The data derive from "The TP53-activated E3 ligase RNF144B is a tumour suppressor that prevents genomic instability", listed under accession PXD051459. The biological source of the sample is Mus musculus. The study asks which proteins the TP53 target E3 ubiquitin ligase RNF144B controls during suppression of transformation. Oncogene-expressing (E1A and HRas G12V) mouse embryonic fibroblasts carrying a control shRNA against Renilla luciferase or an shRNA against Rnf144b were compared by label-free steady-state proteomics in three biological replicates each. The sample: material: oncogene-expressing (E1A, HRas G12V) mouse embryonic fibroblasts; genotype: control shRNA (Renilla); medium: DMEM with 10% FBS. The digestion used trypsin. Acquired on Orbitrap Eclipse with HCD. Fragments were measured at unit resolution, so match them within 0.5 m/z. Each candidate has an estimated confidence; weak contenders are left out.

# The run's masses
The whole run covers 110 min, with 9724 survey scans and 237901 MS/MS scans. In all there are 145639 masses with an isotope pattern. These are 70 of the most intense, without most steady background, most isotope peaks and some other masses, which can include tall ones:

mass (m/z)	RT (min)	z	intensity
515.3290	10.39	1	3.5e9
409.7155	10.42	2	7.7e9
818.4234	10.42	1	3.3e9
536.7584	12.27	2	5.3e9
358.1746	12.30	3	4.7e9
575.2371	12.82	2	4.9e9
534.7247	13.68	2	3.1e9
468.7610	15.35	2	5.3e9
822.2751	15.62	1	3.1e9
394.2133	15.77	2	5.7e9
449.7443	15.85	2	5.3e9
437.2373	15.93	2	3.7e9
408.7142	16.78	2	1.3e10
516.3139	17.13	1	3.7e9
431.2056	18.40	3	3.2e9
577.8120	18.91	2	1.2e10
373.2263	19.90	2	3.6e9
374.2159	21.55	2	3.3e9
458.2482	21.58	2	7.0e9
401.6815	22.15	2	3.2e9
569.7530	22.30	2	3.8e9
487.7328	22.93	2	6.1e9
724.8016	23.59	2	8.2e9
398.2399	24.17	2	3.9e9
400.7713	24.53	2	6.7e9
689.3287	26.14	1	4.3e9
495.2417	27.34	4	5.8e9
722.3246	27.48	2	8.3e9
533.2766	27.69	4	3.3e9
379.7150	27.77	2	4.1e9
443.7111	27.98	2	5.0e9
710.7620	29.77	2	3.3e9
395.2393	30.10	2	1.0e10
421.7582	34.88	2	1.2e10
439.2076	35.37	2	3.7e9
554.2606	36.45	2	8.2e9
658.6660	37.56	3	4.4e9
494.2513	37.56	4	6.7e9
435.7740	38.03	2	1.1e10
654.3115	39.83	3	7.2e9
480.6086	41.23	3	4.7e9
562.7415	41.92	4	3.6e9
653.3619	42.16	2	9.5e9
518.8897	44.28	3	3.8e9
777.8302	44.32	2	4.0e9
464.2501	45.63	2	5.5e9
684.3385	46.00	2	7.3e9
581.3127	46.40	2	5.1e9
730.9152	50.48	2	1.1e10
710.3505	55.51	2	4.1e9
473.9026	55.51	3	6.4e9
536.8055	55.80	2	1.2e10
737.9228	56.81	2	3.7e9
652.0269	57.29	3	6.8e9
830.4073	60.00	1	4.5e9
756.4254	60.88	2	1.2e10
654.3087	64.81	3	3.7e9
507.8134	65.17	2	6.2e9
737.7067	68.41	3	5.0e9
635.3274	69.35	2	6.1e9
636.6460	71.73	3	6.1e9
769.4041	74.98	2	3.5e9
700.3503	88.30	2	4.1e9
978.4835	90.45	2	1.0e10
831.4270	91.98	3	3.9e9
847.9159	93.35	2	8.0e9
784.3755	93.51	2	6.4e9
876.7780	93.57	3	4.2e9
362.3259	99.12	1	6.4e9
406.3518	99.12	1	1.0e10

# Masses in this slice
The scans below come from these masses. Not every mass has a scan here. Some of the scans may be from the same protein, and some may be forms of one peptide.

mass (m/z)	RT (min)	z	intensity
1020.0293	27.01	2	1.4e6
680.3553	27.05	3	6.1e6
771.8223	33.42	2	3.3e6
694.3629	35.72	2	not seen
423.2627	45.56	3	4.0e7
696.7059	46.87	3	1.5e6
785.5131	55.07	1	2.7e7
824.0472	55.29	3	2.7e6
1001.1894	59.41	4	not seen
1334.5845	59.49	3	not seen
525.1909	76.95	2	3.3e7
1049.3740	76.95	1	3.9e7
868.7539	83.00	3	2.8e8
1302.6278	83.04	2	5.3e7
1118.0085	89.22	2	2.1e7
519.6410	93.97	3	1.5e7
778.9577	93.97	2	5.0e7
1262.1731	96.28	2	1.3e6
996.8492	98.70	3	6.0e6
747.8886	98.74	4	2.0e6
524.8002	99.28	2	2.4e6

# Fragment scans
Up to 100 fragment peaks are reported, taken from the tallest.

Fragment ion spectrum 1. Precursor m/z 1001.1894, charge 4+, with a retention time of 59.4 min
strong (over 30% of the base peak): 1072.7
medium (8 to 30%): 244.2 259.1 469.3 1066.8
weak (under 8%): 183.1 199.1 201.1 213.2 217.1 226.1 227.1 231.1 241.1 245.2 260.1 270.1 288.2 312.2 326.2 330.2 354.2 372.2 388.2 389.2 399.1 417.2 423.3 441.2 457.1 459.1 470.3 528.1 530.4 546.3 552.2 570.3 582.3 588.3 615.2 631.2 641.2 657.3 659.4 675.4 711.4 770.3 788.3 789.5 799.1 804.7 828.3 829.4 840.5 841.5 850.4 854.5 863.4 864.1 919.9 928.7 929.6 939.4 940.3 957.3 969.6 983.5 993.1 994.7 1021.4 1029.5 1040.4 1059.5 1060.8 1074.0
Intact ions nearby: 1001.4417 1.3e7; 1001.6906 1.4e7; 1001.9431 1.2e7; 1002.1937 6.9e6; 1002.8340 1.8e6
Marked peaks: y2 at 244.2 | y4 at 469.3 | y5 at 582.3 | y7 at 840.5 | y8 at 969.6 | b2 at 259.1 | y2-H2O at 226.1 | b2-H2O at 241.1 | b4-H2O at 441.2 | b5-H2O at 570.3 | b6-H2O at 641.2 | a2 at 231.1 | y4 iso1 at 470.3 | y7 iso1 at 841.5
Suggested sequence: EEISEAEPGGGSSGDGRPPEESTQEMMEEEEEIPKPK
Probability correct: 0.90
Also possible: none close
From: Eukaryotic peptide chain release factor GTP-binding subunit ERF3A (Gspt1, Q8R050)

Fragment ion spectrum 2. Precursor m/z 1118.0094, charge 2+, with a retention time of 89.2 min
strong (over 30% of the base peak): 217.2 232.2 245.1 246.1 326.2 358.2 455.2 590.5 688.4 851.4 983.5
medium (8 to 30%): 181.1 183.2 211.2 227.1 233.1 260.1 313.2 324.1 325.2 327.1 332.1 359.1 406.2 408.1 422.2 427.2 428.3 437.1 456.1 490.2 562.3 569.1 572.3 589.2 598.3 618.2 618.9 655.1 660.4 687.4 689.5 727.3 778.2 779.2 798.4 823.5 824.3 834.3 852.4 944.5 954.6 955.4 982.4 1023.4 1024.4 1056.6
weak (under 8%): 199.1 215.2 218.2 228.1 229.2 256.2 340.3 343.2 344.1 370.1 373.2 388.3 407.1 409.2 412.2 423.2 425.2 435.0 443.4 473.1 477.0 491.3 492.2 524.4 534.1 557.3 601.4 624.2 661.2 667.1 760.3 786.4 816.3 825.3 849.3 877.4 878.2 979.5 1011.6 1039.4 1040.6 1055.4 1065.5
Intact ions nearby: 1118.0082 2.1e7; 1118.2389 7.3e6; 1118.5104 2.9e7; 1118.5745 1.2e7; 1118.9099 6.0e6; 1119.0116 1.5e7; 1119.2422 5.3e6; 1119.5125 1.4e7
Marked peaks: y3 at 406.2 | y4 at 569.1 | y8 at 1023.4 | b4 at 490.2 | b5 at 589.2 | b6 at 688.4 | b7 at 851.4 | b8 at 982.4 | y2-NH3 at 229.2 | b3-H2O at 343.2 | b3-NH3 at 344.1 | b5-NH3 at 572.3 | b7-NH3 at 834.3 | b9-H2O at 1065.5 | a6 at 660.4 | a7 at 823.5 | a8 at 954.6 | y3 iso1 at 407.1 | b7 iso1 at 852.4 | y8 iso1 at 1024.4
Suggested sequence: RGFEVVYMTEPIDEYC(+57.02)VQ
Probability correct: 0.99
Also possible: none close
From: Heat shock protein HSP 90-beta (Hsp90ab1, P11499)

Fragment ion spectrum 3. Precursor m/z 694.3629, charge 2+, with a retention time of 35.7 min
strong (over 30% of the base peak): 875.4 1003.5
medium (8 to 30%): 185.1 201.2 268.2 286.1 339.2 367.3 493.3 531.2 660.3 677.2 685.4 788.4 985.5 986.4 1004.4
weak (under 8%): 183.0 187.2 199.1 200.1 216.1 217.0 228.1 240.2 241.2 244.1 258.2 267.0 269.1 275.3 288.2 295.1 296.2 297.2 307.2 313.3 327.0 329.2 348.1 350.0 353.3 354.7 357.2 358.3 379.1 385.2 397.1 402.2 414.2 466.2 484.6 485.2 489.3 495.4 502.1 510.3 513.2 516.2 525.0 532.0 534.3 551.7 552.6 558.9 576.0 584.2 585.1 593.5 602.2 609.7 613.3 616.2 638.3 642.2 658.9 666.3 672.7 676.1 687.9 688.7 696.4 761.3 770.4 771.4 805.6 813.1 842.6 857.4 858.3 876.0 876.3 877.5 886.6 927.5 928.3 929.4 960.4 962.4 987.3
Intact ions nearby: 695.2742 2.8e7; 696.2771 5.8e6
Marked peaks: y2 at 288.2 | y3 at 402.2 | y4 at 531.2 | y5 at 660.3 | y6 at 788.4 | y7 at 875.4 | y8 at 1003.5 | b2 at 185.1 | b3 at 286.1 | b9 at 986.4 | y5-H2O at 642.2 | y6-H2O at 770.4 | y7-NH3 at 858.3 | y8-H2O at 985.5 | y8-H2O++ at 493.3 | b3-H2O at 268.2 | b4-H2O at 367.3 | a3 at 258.2 | a4 at 357.2 | precursor-H2O++ at 685.4 | b9 iso1 at 987.3 | y8 iso1 at 1004.4
Suggested sequence: ALTVQSQEENLR
Probability correct: 0.99
Also possible: none close
From: Leukotriene A-4 hydrolase (Lta4h, P24527)

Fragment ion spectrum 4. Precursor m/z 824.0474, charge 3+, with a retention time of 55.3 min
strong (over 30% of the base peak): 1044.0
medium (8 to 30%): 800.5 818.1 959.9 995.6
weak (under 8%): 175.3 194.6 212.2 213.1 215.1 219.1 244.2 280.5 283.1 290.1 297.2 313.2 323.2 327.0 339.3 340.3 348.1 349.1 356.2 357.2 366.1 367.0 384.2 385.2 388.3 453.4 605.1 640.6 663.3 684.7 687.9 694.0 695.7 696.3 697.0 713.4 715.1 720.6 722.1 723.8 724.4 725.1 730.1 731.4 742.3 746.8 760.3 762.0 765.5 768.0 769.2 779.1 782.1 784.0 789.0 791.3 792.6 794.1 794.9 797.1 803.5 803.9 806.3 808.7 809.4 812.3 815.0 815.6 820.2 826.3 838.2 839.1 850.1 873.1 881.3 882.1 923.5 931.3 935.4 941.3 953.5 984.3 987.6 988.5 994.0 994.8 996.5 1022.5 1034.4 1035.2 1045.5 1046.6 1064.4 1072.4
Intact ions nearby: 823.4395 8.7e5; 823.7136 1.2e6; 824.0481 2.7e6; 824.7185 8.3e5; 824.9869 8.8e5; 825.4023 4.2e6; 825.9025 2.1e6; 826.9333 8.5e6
Marked peaks: y7 at 794.1 | b2 at 194.6
Suggested sequence: HGSGSGQSPGHGQRGSGSGQSPSYGR via the M+1 peak
Probability correct: 0.45
Also possible: none close
From: Hornerin (HRNR, Q86YZ3, Homo sapiens), a common contaminant, if the peptide is right

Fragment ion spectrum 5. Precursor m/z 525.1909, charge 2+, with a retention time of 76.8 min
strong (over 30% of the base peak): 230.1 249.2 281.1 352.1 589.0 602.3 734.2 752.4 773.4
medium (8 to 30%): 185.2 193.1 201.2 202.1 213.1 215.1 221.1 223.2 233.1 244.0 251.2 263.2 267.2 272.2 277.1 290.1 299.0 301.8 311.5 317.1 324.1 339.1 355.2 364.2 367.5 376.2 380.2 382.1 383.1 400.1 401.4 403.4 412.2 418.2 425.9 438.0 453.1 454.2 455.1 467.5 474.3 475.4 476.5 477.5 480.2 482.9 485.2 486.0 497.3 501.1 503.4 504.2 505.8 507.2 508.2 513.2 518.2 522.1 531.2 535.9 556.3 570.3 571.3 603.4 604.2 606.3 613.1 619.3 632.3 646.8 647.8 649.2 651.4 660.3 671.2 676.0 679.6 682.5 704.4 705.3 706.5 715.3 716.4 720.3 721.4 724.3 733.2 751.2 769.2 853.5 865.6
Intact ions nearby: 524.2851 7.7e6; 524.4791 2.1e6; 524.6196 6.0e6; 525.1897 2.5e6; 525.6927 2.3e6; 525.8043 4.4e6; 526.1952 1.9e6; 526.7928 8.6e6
Marked peaks: y2 at 281.1 | y4 at 501.1 | y5 at 632.3 | y6 at 733.2 | b2 at 230.1 | b3 at 317.1 | b4 at 418.2 | b6 at 606.3 | b7 at 769.2 | b2-NH3 at 213.1 | b3-H2O at 299.0 | b4-H2O at 400.1 | b5-H2O at 531.2 | b7-H2O at 751.2
Suggested sequence: DNSTMGYMM
Probability correct: 0.99
Also possible: none close
From: Heat shock protein HSP 90-beta (Hsp90ab1, P11499)

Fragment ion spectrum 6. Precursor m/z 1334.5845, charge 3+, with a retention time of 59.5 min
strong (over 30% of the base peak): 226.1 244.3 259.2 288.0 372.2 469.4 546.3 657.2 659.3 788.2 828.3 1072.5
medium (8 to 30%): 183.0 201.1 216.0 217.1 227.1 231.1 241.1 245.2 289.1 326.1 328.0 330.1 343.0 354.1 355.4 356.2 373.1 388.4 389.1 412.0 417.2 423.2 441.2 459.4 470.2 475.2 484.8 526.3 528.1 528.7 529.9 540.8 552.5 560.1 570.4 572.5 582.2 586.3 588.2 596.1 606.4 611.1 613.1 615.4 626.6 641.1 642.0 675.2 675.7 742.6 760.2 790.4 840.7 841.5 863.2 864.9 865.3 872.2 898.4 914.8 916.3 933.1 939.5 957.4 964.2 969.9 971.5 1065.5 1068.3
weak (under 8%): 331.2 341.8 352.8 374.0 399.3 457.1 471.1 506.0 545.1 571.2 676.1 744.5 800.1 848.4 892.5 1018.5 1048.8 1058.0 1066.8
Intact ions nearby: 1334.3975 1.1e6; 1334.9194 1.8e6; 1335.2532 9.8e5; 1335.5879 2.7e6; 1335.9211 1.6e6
Same neutral mass as scan 1, in a different charge state and at about the same time. Shared peaks include scan 1's b2, y2 and y4.
Marked peaks: y2 at 244.3 | y4 at 469.4 | y30+++ at 1072.5 | b2 at 259.2 | b6 at 659.3 | b20++ at 969.9 | a10 at 971.5 | b3 or y3 at 372.2 | y4 iso1 at 470.2
Suggested sequence: EEISEAEPGGGSSGDGRPPEESTQEMMEEEEEIPKPK
Probability correct: 0.90
Also possible: none close
From: Eukaryotic peptide chain release factor GTP-binding subunit ERF3A (Gspt1, Q8R050)

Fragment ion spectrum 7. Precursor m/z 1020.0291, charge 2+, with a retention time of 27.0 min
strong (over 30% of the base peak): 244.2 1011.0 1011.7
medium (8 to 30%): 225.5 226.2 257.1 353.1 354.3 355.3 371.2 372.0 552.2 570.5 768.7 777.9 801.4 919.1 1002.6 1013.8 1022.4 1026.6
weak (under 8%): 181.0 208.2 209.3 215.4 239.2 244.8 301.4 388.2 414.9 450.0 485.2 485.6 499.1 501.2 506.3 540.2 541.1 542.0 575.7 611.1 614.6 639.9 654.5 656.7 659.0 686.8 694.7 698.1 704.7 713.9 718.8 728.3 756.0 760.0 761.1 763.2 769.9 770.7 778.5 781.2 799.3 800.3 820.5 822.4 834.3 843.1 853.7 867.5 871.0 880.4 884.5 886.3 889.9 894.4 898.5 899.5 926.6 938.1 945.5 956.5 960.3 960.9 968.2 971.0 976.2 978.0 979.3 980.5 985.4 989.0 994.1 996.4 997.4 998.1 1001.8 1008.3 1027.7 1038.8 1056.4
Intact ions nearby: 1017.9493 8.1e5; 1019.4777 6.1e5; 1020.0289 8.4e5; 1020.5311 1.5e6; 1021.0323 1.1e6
Marked peaks: y2 at 244.2 | y3 at 372.0 | y7 at 801.4 | y9 at 1013.8 | b3 at 371.2 | b5 at 570.5 | b7 at 799.3 | b9 at 1026.6 | b14++ at 777.9 | y3-NH3 at 355.3 | b3-H2O at 353.1 | b5-H2O at 552.2 | y2-H2O or b2-NH3 at 226.2 | b3-NH3 or y3-H2O at 354.3 | precursor-H2O++ at 1011.0 | b9 iso1 at 1027.7
Suggested sequence: ELQQAQTARPDSTQIQPK
Probability correct: 0.99
Also possible: none close
From: PIH1 domain-containing protein 1 (Pih1d1, Q9CQJ2)

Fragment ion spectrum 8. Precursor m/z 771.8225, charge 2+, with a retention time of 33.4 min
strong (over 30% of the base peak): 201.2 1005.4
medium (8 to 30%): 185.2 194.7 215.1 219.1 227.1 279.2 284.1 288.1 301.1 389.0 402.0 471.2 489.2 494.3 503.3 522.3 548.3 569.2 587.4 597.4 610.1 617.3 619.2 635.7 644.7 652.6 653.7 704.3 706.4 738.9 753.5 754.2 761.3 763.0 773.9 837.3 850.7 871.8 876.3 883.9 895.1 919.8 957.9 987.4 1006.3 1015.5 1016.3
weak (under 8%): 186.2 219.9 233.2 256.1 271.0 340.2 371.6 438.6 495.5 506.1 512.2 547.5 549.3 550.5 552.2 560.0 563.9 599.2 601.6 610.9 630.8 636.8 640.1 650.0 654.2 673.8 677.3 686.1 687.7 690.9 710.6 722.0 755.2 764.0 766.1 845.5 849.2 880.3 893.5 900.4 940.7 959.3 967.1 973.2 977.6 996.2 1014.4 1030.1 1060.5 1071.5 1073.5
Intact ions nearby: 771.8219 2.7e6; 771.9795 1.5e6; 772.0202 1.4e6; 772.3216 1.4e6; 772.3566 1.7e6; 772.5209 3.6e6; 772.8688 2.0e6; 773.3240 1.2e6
Marked peaks: y2 at 219.1 | b2 at 301.1 | b3 at 402.0 | b4 at 489.2 | b5 at 617.3 | b6 at 704.3 | b7 at 761.3 | b8 at 876.3 | b9 at 1005.4 | y2-H2O at 201.2 | b4-H2O at 471.2 | b5-H2O at 599.2 | b9-H2O at 987.4 | precursor-H2O++ at 763.0 | b9 iso1 at 1006.3
Suggested sequence: YHTSQSGDEMTSLS
Probability correct: 0.99
Also possible: none close
From: Heat shock protein HSP 90-beta (Hsp90ab1, P11499)

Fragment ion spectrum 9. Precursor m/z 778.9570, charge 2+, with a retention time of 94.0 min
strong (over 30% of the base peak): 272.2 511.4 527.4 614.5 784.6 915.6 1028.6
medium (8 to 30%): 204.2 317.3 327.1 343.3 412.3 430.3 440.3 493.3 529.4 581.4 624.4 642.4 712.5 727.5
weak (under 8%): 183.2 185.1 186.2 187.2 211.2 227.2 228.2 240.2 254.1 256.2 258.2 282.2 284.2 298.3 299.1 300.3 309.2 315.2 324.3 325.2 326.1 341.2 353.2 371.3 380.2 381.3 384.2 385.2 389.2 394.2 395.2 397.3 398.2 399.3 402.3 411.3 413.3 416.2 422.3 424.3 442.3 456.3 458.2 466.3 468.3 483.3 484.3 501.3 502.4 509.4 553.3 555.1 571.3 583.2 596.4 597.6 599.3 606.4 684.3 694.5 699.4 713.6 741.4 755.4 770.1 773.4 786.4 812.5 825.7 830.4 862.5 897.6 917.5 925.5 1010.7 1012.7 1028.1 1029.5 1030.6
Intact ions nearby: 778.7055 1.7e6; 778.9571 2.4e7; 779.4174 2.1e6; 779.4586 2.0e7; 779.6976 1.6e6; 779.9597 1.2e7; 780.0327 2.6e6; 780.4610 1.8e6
Marked peaks: y2 at 204.2 | y3 at 317.3 | y5 at 527.4 | y6 at 614.5 | y7 at 727.5 | y8 at 784.6 | y9 at 915.6 | y10 at 1028.6 | b3 at 272.2 | b4 at 343.3 | b6 at 529.4 | b7 at 642.4 | b8 at 773.4 | b9 at 830.4 | y5-H2O at 509.4 | y6-H2O at 596.4 | y9-H2O at 897.6 | b4-H2O at 325.2 | b5-H2O at 412.3 | b6-H2O at 511.4 | b7-H2O at 624.4 | b9-H2O at 812.5 | a4 at 315.2 | a5 at 402.3 | a6 at 501.3 | b5 or y4 at 430.3 | b5-H2O iso1 at 413.3 | y10 iso1 at 1029.5
Suggested sequence: SALASVIMGLSPILGK
Probability correct: 0.99
Also possible: none close
From: Serine/threonine-protein phosphatase 2A 65 kDa regulatory subunit A alpha isoform (Ppp2r1a, Q76MZ3)

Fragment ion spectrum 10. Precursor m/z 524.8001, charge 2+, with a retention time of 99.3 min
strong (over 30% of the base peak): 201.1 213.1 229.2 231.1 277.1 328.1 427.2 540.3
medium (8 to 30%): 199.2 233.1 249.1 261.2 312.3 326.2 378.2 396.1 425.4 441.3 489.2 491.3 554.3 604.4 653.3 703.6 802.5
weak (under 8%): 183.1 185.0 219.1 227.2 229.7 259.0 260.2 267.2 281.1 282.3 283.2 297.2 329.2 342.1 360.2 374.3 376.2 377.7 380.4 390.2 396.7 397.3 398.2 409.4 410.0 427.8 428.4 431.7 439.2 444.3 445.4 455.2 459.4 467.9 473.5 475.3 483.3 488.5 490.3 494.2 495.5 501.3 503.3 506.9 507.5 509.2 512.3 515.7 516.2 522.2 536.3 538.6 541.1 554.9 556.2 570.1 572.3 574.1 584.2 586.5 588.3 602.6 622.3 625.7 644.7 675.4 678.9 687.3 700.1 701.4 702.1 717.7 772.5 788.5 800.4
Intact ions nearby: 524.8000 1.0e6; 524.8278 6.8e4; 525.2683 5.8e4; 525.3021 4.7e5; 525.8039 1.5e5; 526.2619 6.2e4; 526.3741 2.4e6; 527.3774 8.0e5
Marked peaks: y2 at 249.1 | y3 at 396.1 | y5 at 622.3 | b2 at 229.2 | b3 at 328.1 | b4 at 427.2 | b5 at 540.3 | b6 at 653.3 | b7 at 800.4 | y3-H2O at 378.2 | y4-H2O at 491.3 | y5-H2O at 604.4 | y7-H2O at 802.5 | a2 at 201.1 | b5 iso1 at 541.1
Suggested sequence: DLVVLLFET
Probability correct: 0.99
Also possible: none close
From: Heat shock protein HSP 90-beta (Hsp90ab1, P11499)

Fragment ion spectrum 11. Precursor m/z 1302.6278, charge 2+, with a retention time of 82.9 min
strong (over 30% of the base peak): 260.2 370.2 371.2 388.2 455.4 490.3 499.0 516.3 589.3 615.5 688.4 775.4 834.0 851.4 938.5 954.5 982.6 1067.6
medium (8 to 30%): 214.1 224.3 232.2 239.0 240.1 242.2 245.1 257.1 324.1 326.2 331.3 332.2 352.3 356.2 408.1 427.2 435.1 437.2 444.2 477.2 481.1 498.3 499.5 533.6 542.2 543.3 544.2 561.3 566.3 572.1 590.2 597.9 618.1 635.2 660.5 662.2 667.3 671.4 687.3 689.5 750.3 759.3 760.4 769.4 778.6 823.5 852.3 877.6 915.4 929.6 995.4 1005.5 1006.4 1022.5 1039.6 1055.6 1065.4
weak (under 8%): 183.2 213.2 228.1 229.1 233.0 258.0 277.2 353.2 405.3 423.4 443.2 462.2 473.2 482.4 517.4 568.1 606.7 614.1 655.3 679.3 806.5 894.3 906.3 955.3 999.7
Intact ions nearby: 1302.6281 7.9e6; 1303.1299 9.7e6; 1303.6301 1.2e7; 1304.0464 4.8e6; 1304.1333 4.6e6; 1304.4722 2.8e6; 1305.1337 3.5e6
Compared with scan 2, this peptide measures about 369.24 Da heavier. Shared peaks include that scan's b4, b5, b6, b7 and b8. Moved by the same mass: scan 2's y3 to 775.4 (y6 here), y4 to 938.5 (y7 here).
Marked peaks: y2 at 260.2 | y3 at 388.2 | y4 at 516.3 | y5 at 615.5 | y6 at 775.4 | y7 at 938.5 | y8 at 1067.6 | y14++ at 877.6 | b2 at 214.1 | b4 at 490.3 | b5 at 589.3 | b6 at 688.4 | b7 at 851.4 | b8 at 982.6 | b11++ at 655.3 | b14++ at 834.0 | y2-H2O at 242.2 | y3-H2O at 370.2 | y4-H2O at 498.3 | b4-NH3 at 473.2 | b6-NH3 at 671.4 | b9-H2O at 1065.4 | a4 at 462.2 | a5 at 561.3 | a7 at 823.5 | a8 at 954.5 | a9 at 1055.6 | y4 iso1 at 517.4 | b5 iso1 at 590.2 | b6 iso1 at 689.5 | b7 iso1 at 852.3
Suggested sequence: RGFEVVYMTEPIDEYC(+57.02)VQQLK
Probability correct: 0.99
Also possible: none close
From: Heat shock protein HSP 90-beta (Hsp90ab1, P11499)

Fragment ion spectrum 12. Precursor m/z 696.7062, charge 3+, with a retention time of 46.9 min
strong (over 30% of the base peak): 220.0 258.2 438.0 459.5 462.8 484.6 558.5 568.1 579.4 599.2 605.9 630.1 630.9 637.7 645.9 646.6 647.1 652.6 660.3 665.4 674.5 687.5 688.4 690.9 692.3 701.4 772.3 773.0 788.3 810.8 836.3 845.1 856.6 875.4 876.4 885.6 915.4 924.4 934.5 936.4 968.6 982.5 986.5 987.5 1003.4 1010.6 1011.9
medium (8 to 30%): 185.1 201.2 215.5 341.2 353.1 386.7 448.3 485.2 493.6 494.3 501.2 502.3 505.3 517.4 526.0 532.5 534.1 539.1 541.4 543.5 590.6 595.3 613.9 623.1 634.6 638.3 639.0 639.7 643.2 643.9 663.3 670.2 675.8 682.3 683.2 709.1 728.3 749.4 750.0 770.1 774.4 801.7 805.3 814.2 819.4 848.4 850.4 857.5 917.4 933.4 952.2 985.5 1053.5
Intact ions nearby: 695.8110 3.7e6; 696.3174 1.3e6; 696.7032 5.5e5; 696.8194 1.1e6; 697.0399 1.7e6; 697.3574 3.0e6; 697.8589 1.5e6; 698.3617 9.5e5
Compared with scan 3, this peptide measures about 700.39 Da heavier. Recurring here: that scan's y5, y6, y7 and y8. Moved by the same mass: that scan's b3 to 986.5 (b10 here).
Marked peaks: y5 at 660.3 | y6 at 788.3 | y7 at 875.4 | y8 at 1003.4 | y8++ at 502.3 | b7 at 701.4 | b8 at 772.3 | b8++ at 386.7 | b10 at 986.5 | b11++ at 543.5 | y5-NH3 at 643.2 | precursor-H2O+++ at 690.9 | y7 iso1 at 876.4 | b10 iso1 at 987.5
Suggested sequence: RTLTGTAALTVQSQEENLR
Probability correct: 0.99
Also possible: none close
From: Leukotriene A-4 hydrolase (Lta4h, P24527)

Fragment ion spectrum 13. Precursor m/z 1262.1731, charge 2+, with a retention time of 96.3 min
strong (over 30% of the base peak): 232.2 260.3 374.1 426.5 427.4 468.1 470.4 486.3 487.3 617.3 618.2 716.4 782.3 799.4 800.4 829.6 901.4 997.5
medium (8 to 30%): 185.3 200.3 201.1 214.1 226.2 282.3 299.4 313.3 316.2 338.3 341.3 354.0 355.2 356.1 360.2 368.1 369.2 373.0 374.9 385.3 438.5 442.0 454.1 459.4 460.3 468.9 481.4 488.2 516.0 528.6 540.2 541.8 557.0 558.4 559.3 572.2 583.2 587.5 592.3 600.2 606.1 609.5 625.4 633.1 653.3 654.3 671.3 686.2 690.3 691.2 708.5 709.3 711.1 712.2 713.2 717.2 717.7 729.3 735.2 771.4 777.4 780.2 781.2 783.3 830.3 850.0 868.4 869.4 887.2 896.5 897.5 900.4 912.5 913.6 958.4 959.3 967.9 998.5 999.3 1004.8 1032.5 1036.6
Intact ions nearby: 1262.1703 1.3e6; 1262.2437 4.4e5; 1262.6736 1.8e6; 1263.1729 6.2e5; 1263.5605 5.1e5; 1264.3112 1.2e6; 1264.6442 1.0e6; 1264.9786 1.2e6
Marked peaks: y4 at 486.3 | y5 at 617.3 | y6 at 716.4 | y7 at 829.6 | b2 at 260.3 | b3 at 374.1 | b4 at 487.3 | b5 at 558.4 | b6 at 686.2 | b7 at 799.4 | b8 at 912.5 | b5-H2O at 540.2 | a2 at 232.2 | a7 at 771.4 | b3 iso1 at 374.9 | b4 iso1 at 488.2
Suggested sequence: C(+57.02)VNIAQLLPQEDLEALVMPTLR
Probability correct: 0.99
Also possible: none close
From: Serine/threonine-protein phosphatase 2A 65 kDa regulatory subunit A alpha isoform (Ppp2r1a, Q76MZ3)

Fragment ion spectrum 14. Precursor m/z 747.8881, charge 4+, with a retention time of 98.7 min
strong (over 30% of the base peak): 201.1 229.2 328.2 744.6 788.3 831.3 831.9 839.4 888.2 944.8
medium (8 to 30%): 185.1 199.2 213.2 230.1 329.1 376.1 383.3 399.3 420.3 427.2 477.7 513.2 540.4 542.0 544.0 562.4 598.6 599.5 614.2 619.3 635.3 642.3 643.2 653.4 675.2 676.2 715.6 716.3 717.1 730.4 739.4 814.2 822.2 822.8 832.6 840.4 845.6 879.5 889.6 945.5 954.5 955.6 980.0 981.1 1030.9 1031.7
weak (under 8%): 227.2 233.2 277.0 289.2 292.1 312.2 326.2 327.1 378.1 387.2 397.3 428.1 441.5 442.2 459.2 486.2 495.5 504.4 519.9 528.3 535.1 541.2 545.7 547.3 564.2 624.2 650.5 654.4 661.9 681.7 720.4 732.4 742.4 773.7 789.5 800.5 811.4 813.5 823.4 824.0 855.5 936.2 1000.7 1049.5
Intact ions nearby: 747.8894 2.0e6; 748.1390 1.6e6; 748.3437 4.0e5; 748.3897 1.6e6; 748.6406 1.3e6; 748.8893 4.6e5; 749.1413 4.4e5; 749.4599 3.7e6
Against scan 10, the neutral mass is about 1939.94 Da heavier. Recurring here: scan 10's b2, b3, b4, b5, b6 and b7.
Marked peaks: y2 at 289.2 | y3 at 376.1 | y4 at 513.2 | y5 at 614.2 | y7 at 839.4 | y7++ at 420.3 | y8 at 954.5 | y11++ at 642.3 | y13++ at 744.6 | y14++ at 788.3 | y15++ at 831.3 | y18++ at 980.0 | b2 at 229.2 | b3 at 328.2 | b4 at 427.2 | b5 at 540.4 | b6 at 653.4 | b7 at 800.5 | a2 at 201.1 | y17++ or b18-H2O++ at 944.8 | b4 iso1 at 428.1 | b5 iso1 at 541.2 | y7 iso1 at 840.4 | y8 iso1 at 955.6
Suggested sequence: DLVVLLFETALLSSGFSLEDPQTHSNR
Probability correct: 0.99
Also possible: none close
From: Heat shock protein HSP 90-beta (Hsp90ab1, P11499)

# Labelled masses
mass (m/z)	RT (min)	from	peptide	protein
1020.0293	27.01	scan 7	ELQQAQTARPDSTQIQPK	Pih1d1
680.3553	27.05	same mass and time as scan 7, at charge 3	ELQQAQTARPDSTQIQPK	Pih1d1
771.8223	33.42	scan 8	YHTSQSGDEMTSLS	Hsp90ab1
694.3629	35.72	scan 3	ALTVQSQEENLR	Lta4h
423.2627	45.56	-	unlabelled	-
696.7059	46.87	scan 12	RTLTGTAALTVQSQEENLR	Lta4h
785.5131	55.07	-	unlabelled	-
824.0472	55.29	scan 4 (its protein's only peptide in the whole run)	HGSGSGQSPGHGQRGSGSGQSPSYGR via the M+1 peak (only a guess)	HRNR of Homo sapiens, a contaminant, if the peptide is right (rests on one peptide)
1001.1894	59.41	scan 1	EEISEAEPGGGSSGDGRPPEESTQEMMEEEEEIPKPK	Gspt1
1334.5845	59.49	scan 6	EEISEAEPGGGSSGDGRPPEESTQEMMEEEEEIPKPK	Gspt1
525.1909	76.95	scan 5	DNSTMGYMM	Hsp90ab1
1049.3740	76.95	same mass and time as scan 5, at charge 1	DNSTMGYMM	Hsp90ab1
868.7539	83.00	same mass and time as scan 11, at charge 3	RGFEVVYMTEPIDEYC(+57.02)VQQLK	Hsp90ab1
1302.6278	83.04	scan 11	RGFEVVYMTEPIDEYC(+57.02)VQQLK	Hsp90ab1
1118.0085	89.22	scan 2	RGFEVVYMTEPIDEYC(+57.02)VQ	Hsp90ab1
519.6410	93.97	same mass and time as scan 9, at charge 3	SALASVIMGLSPILGK	Ppp2r1a
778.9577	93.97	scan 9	SALASVIMGLSPILGK	Ppp2r1a
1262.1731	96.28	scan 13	C(+57.02)VNIAQLLPQEDLEALVMPTLR	Ppp2r1a
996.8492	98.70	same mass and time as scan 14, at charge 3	DLVVLLFETALLSSGFSLEDPQTHSNR	Hsp90ab1
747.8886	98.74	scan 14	DLVVLLFETALLSSGFSLEDPQTHSNR	Hsp90ab1
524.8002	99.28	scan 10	DLVVLLFET	Hsp90ab1

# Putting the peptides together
- Scans 2, 5, 8, 10, 11 and 14: 6 peptides of Heat shock protein HSP 90-beta (Hsp90ab1, P11499). These scans cover residues 457-470, 506-526, 613-621 and 653-679 of its 724 residues.
- Scans 3 and 12: 2 peptides of Leukotriene A-4 hydrolase (Lta4h, P24527). These scans cover residues 33-51 of its 611 residues.
- Scans 9 and 13: 2 peptides of Serine/threonine-protein phosphatase 2A 65 kDa regulatory subunit A alpha isoform (Ppp2r1a, Q76MZ3). These scans cover residues 228-249 and 343-358 of its 589 residues.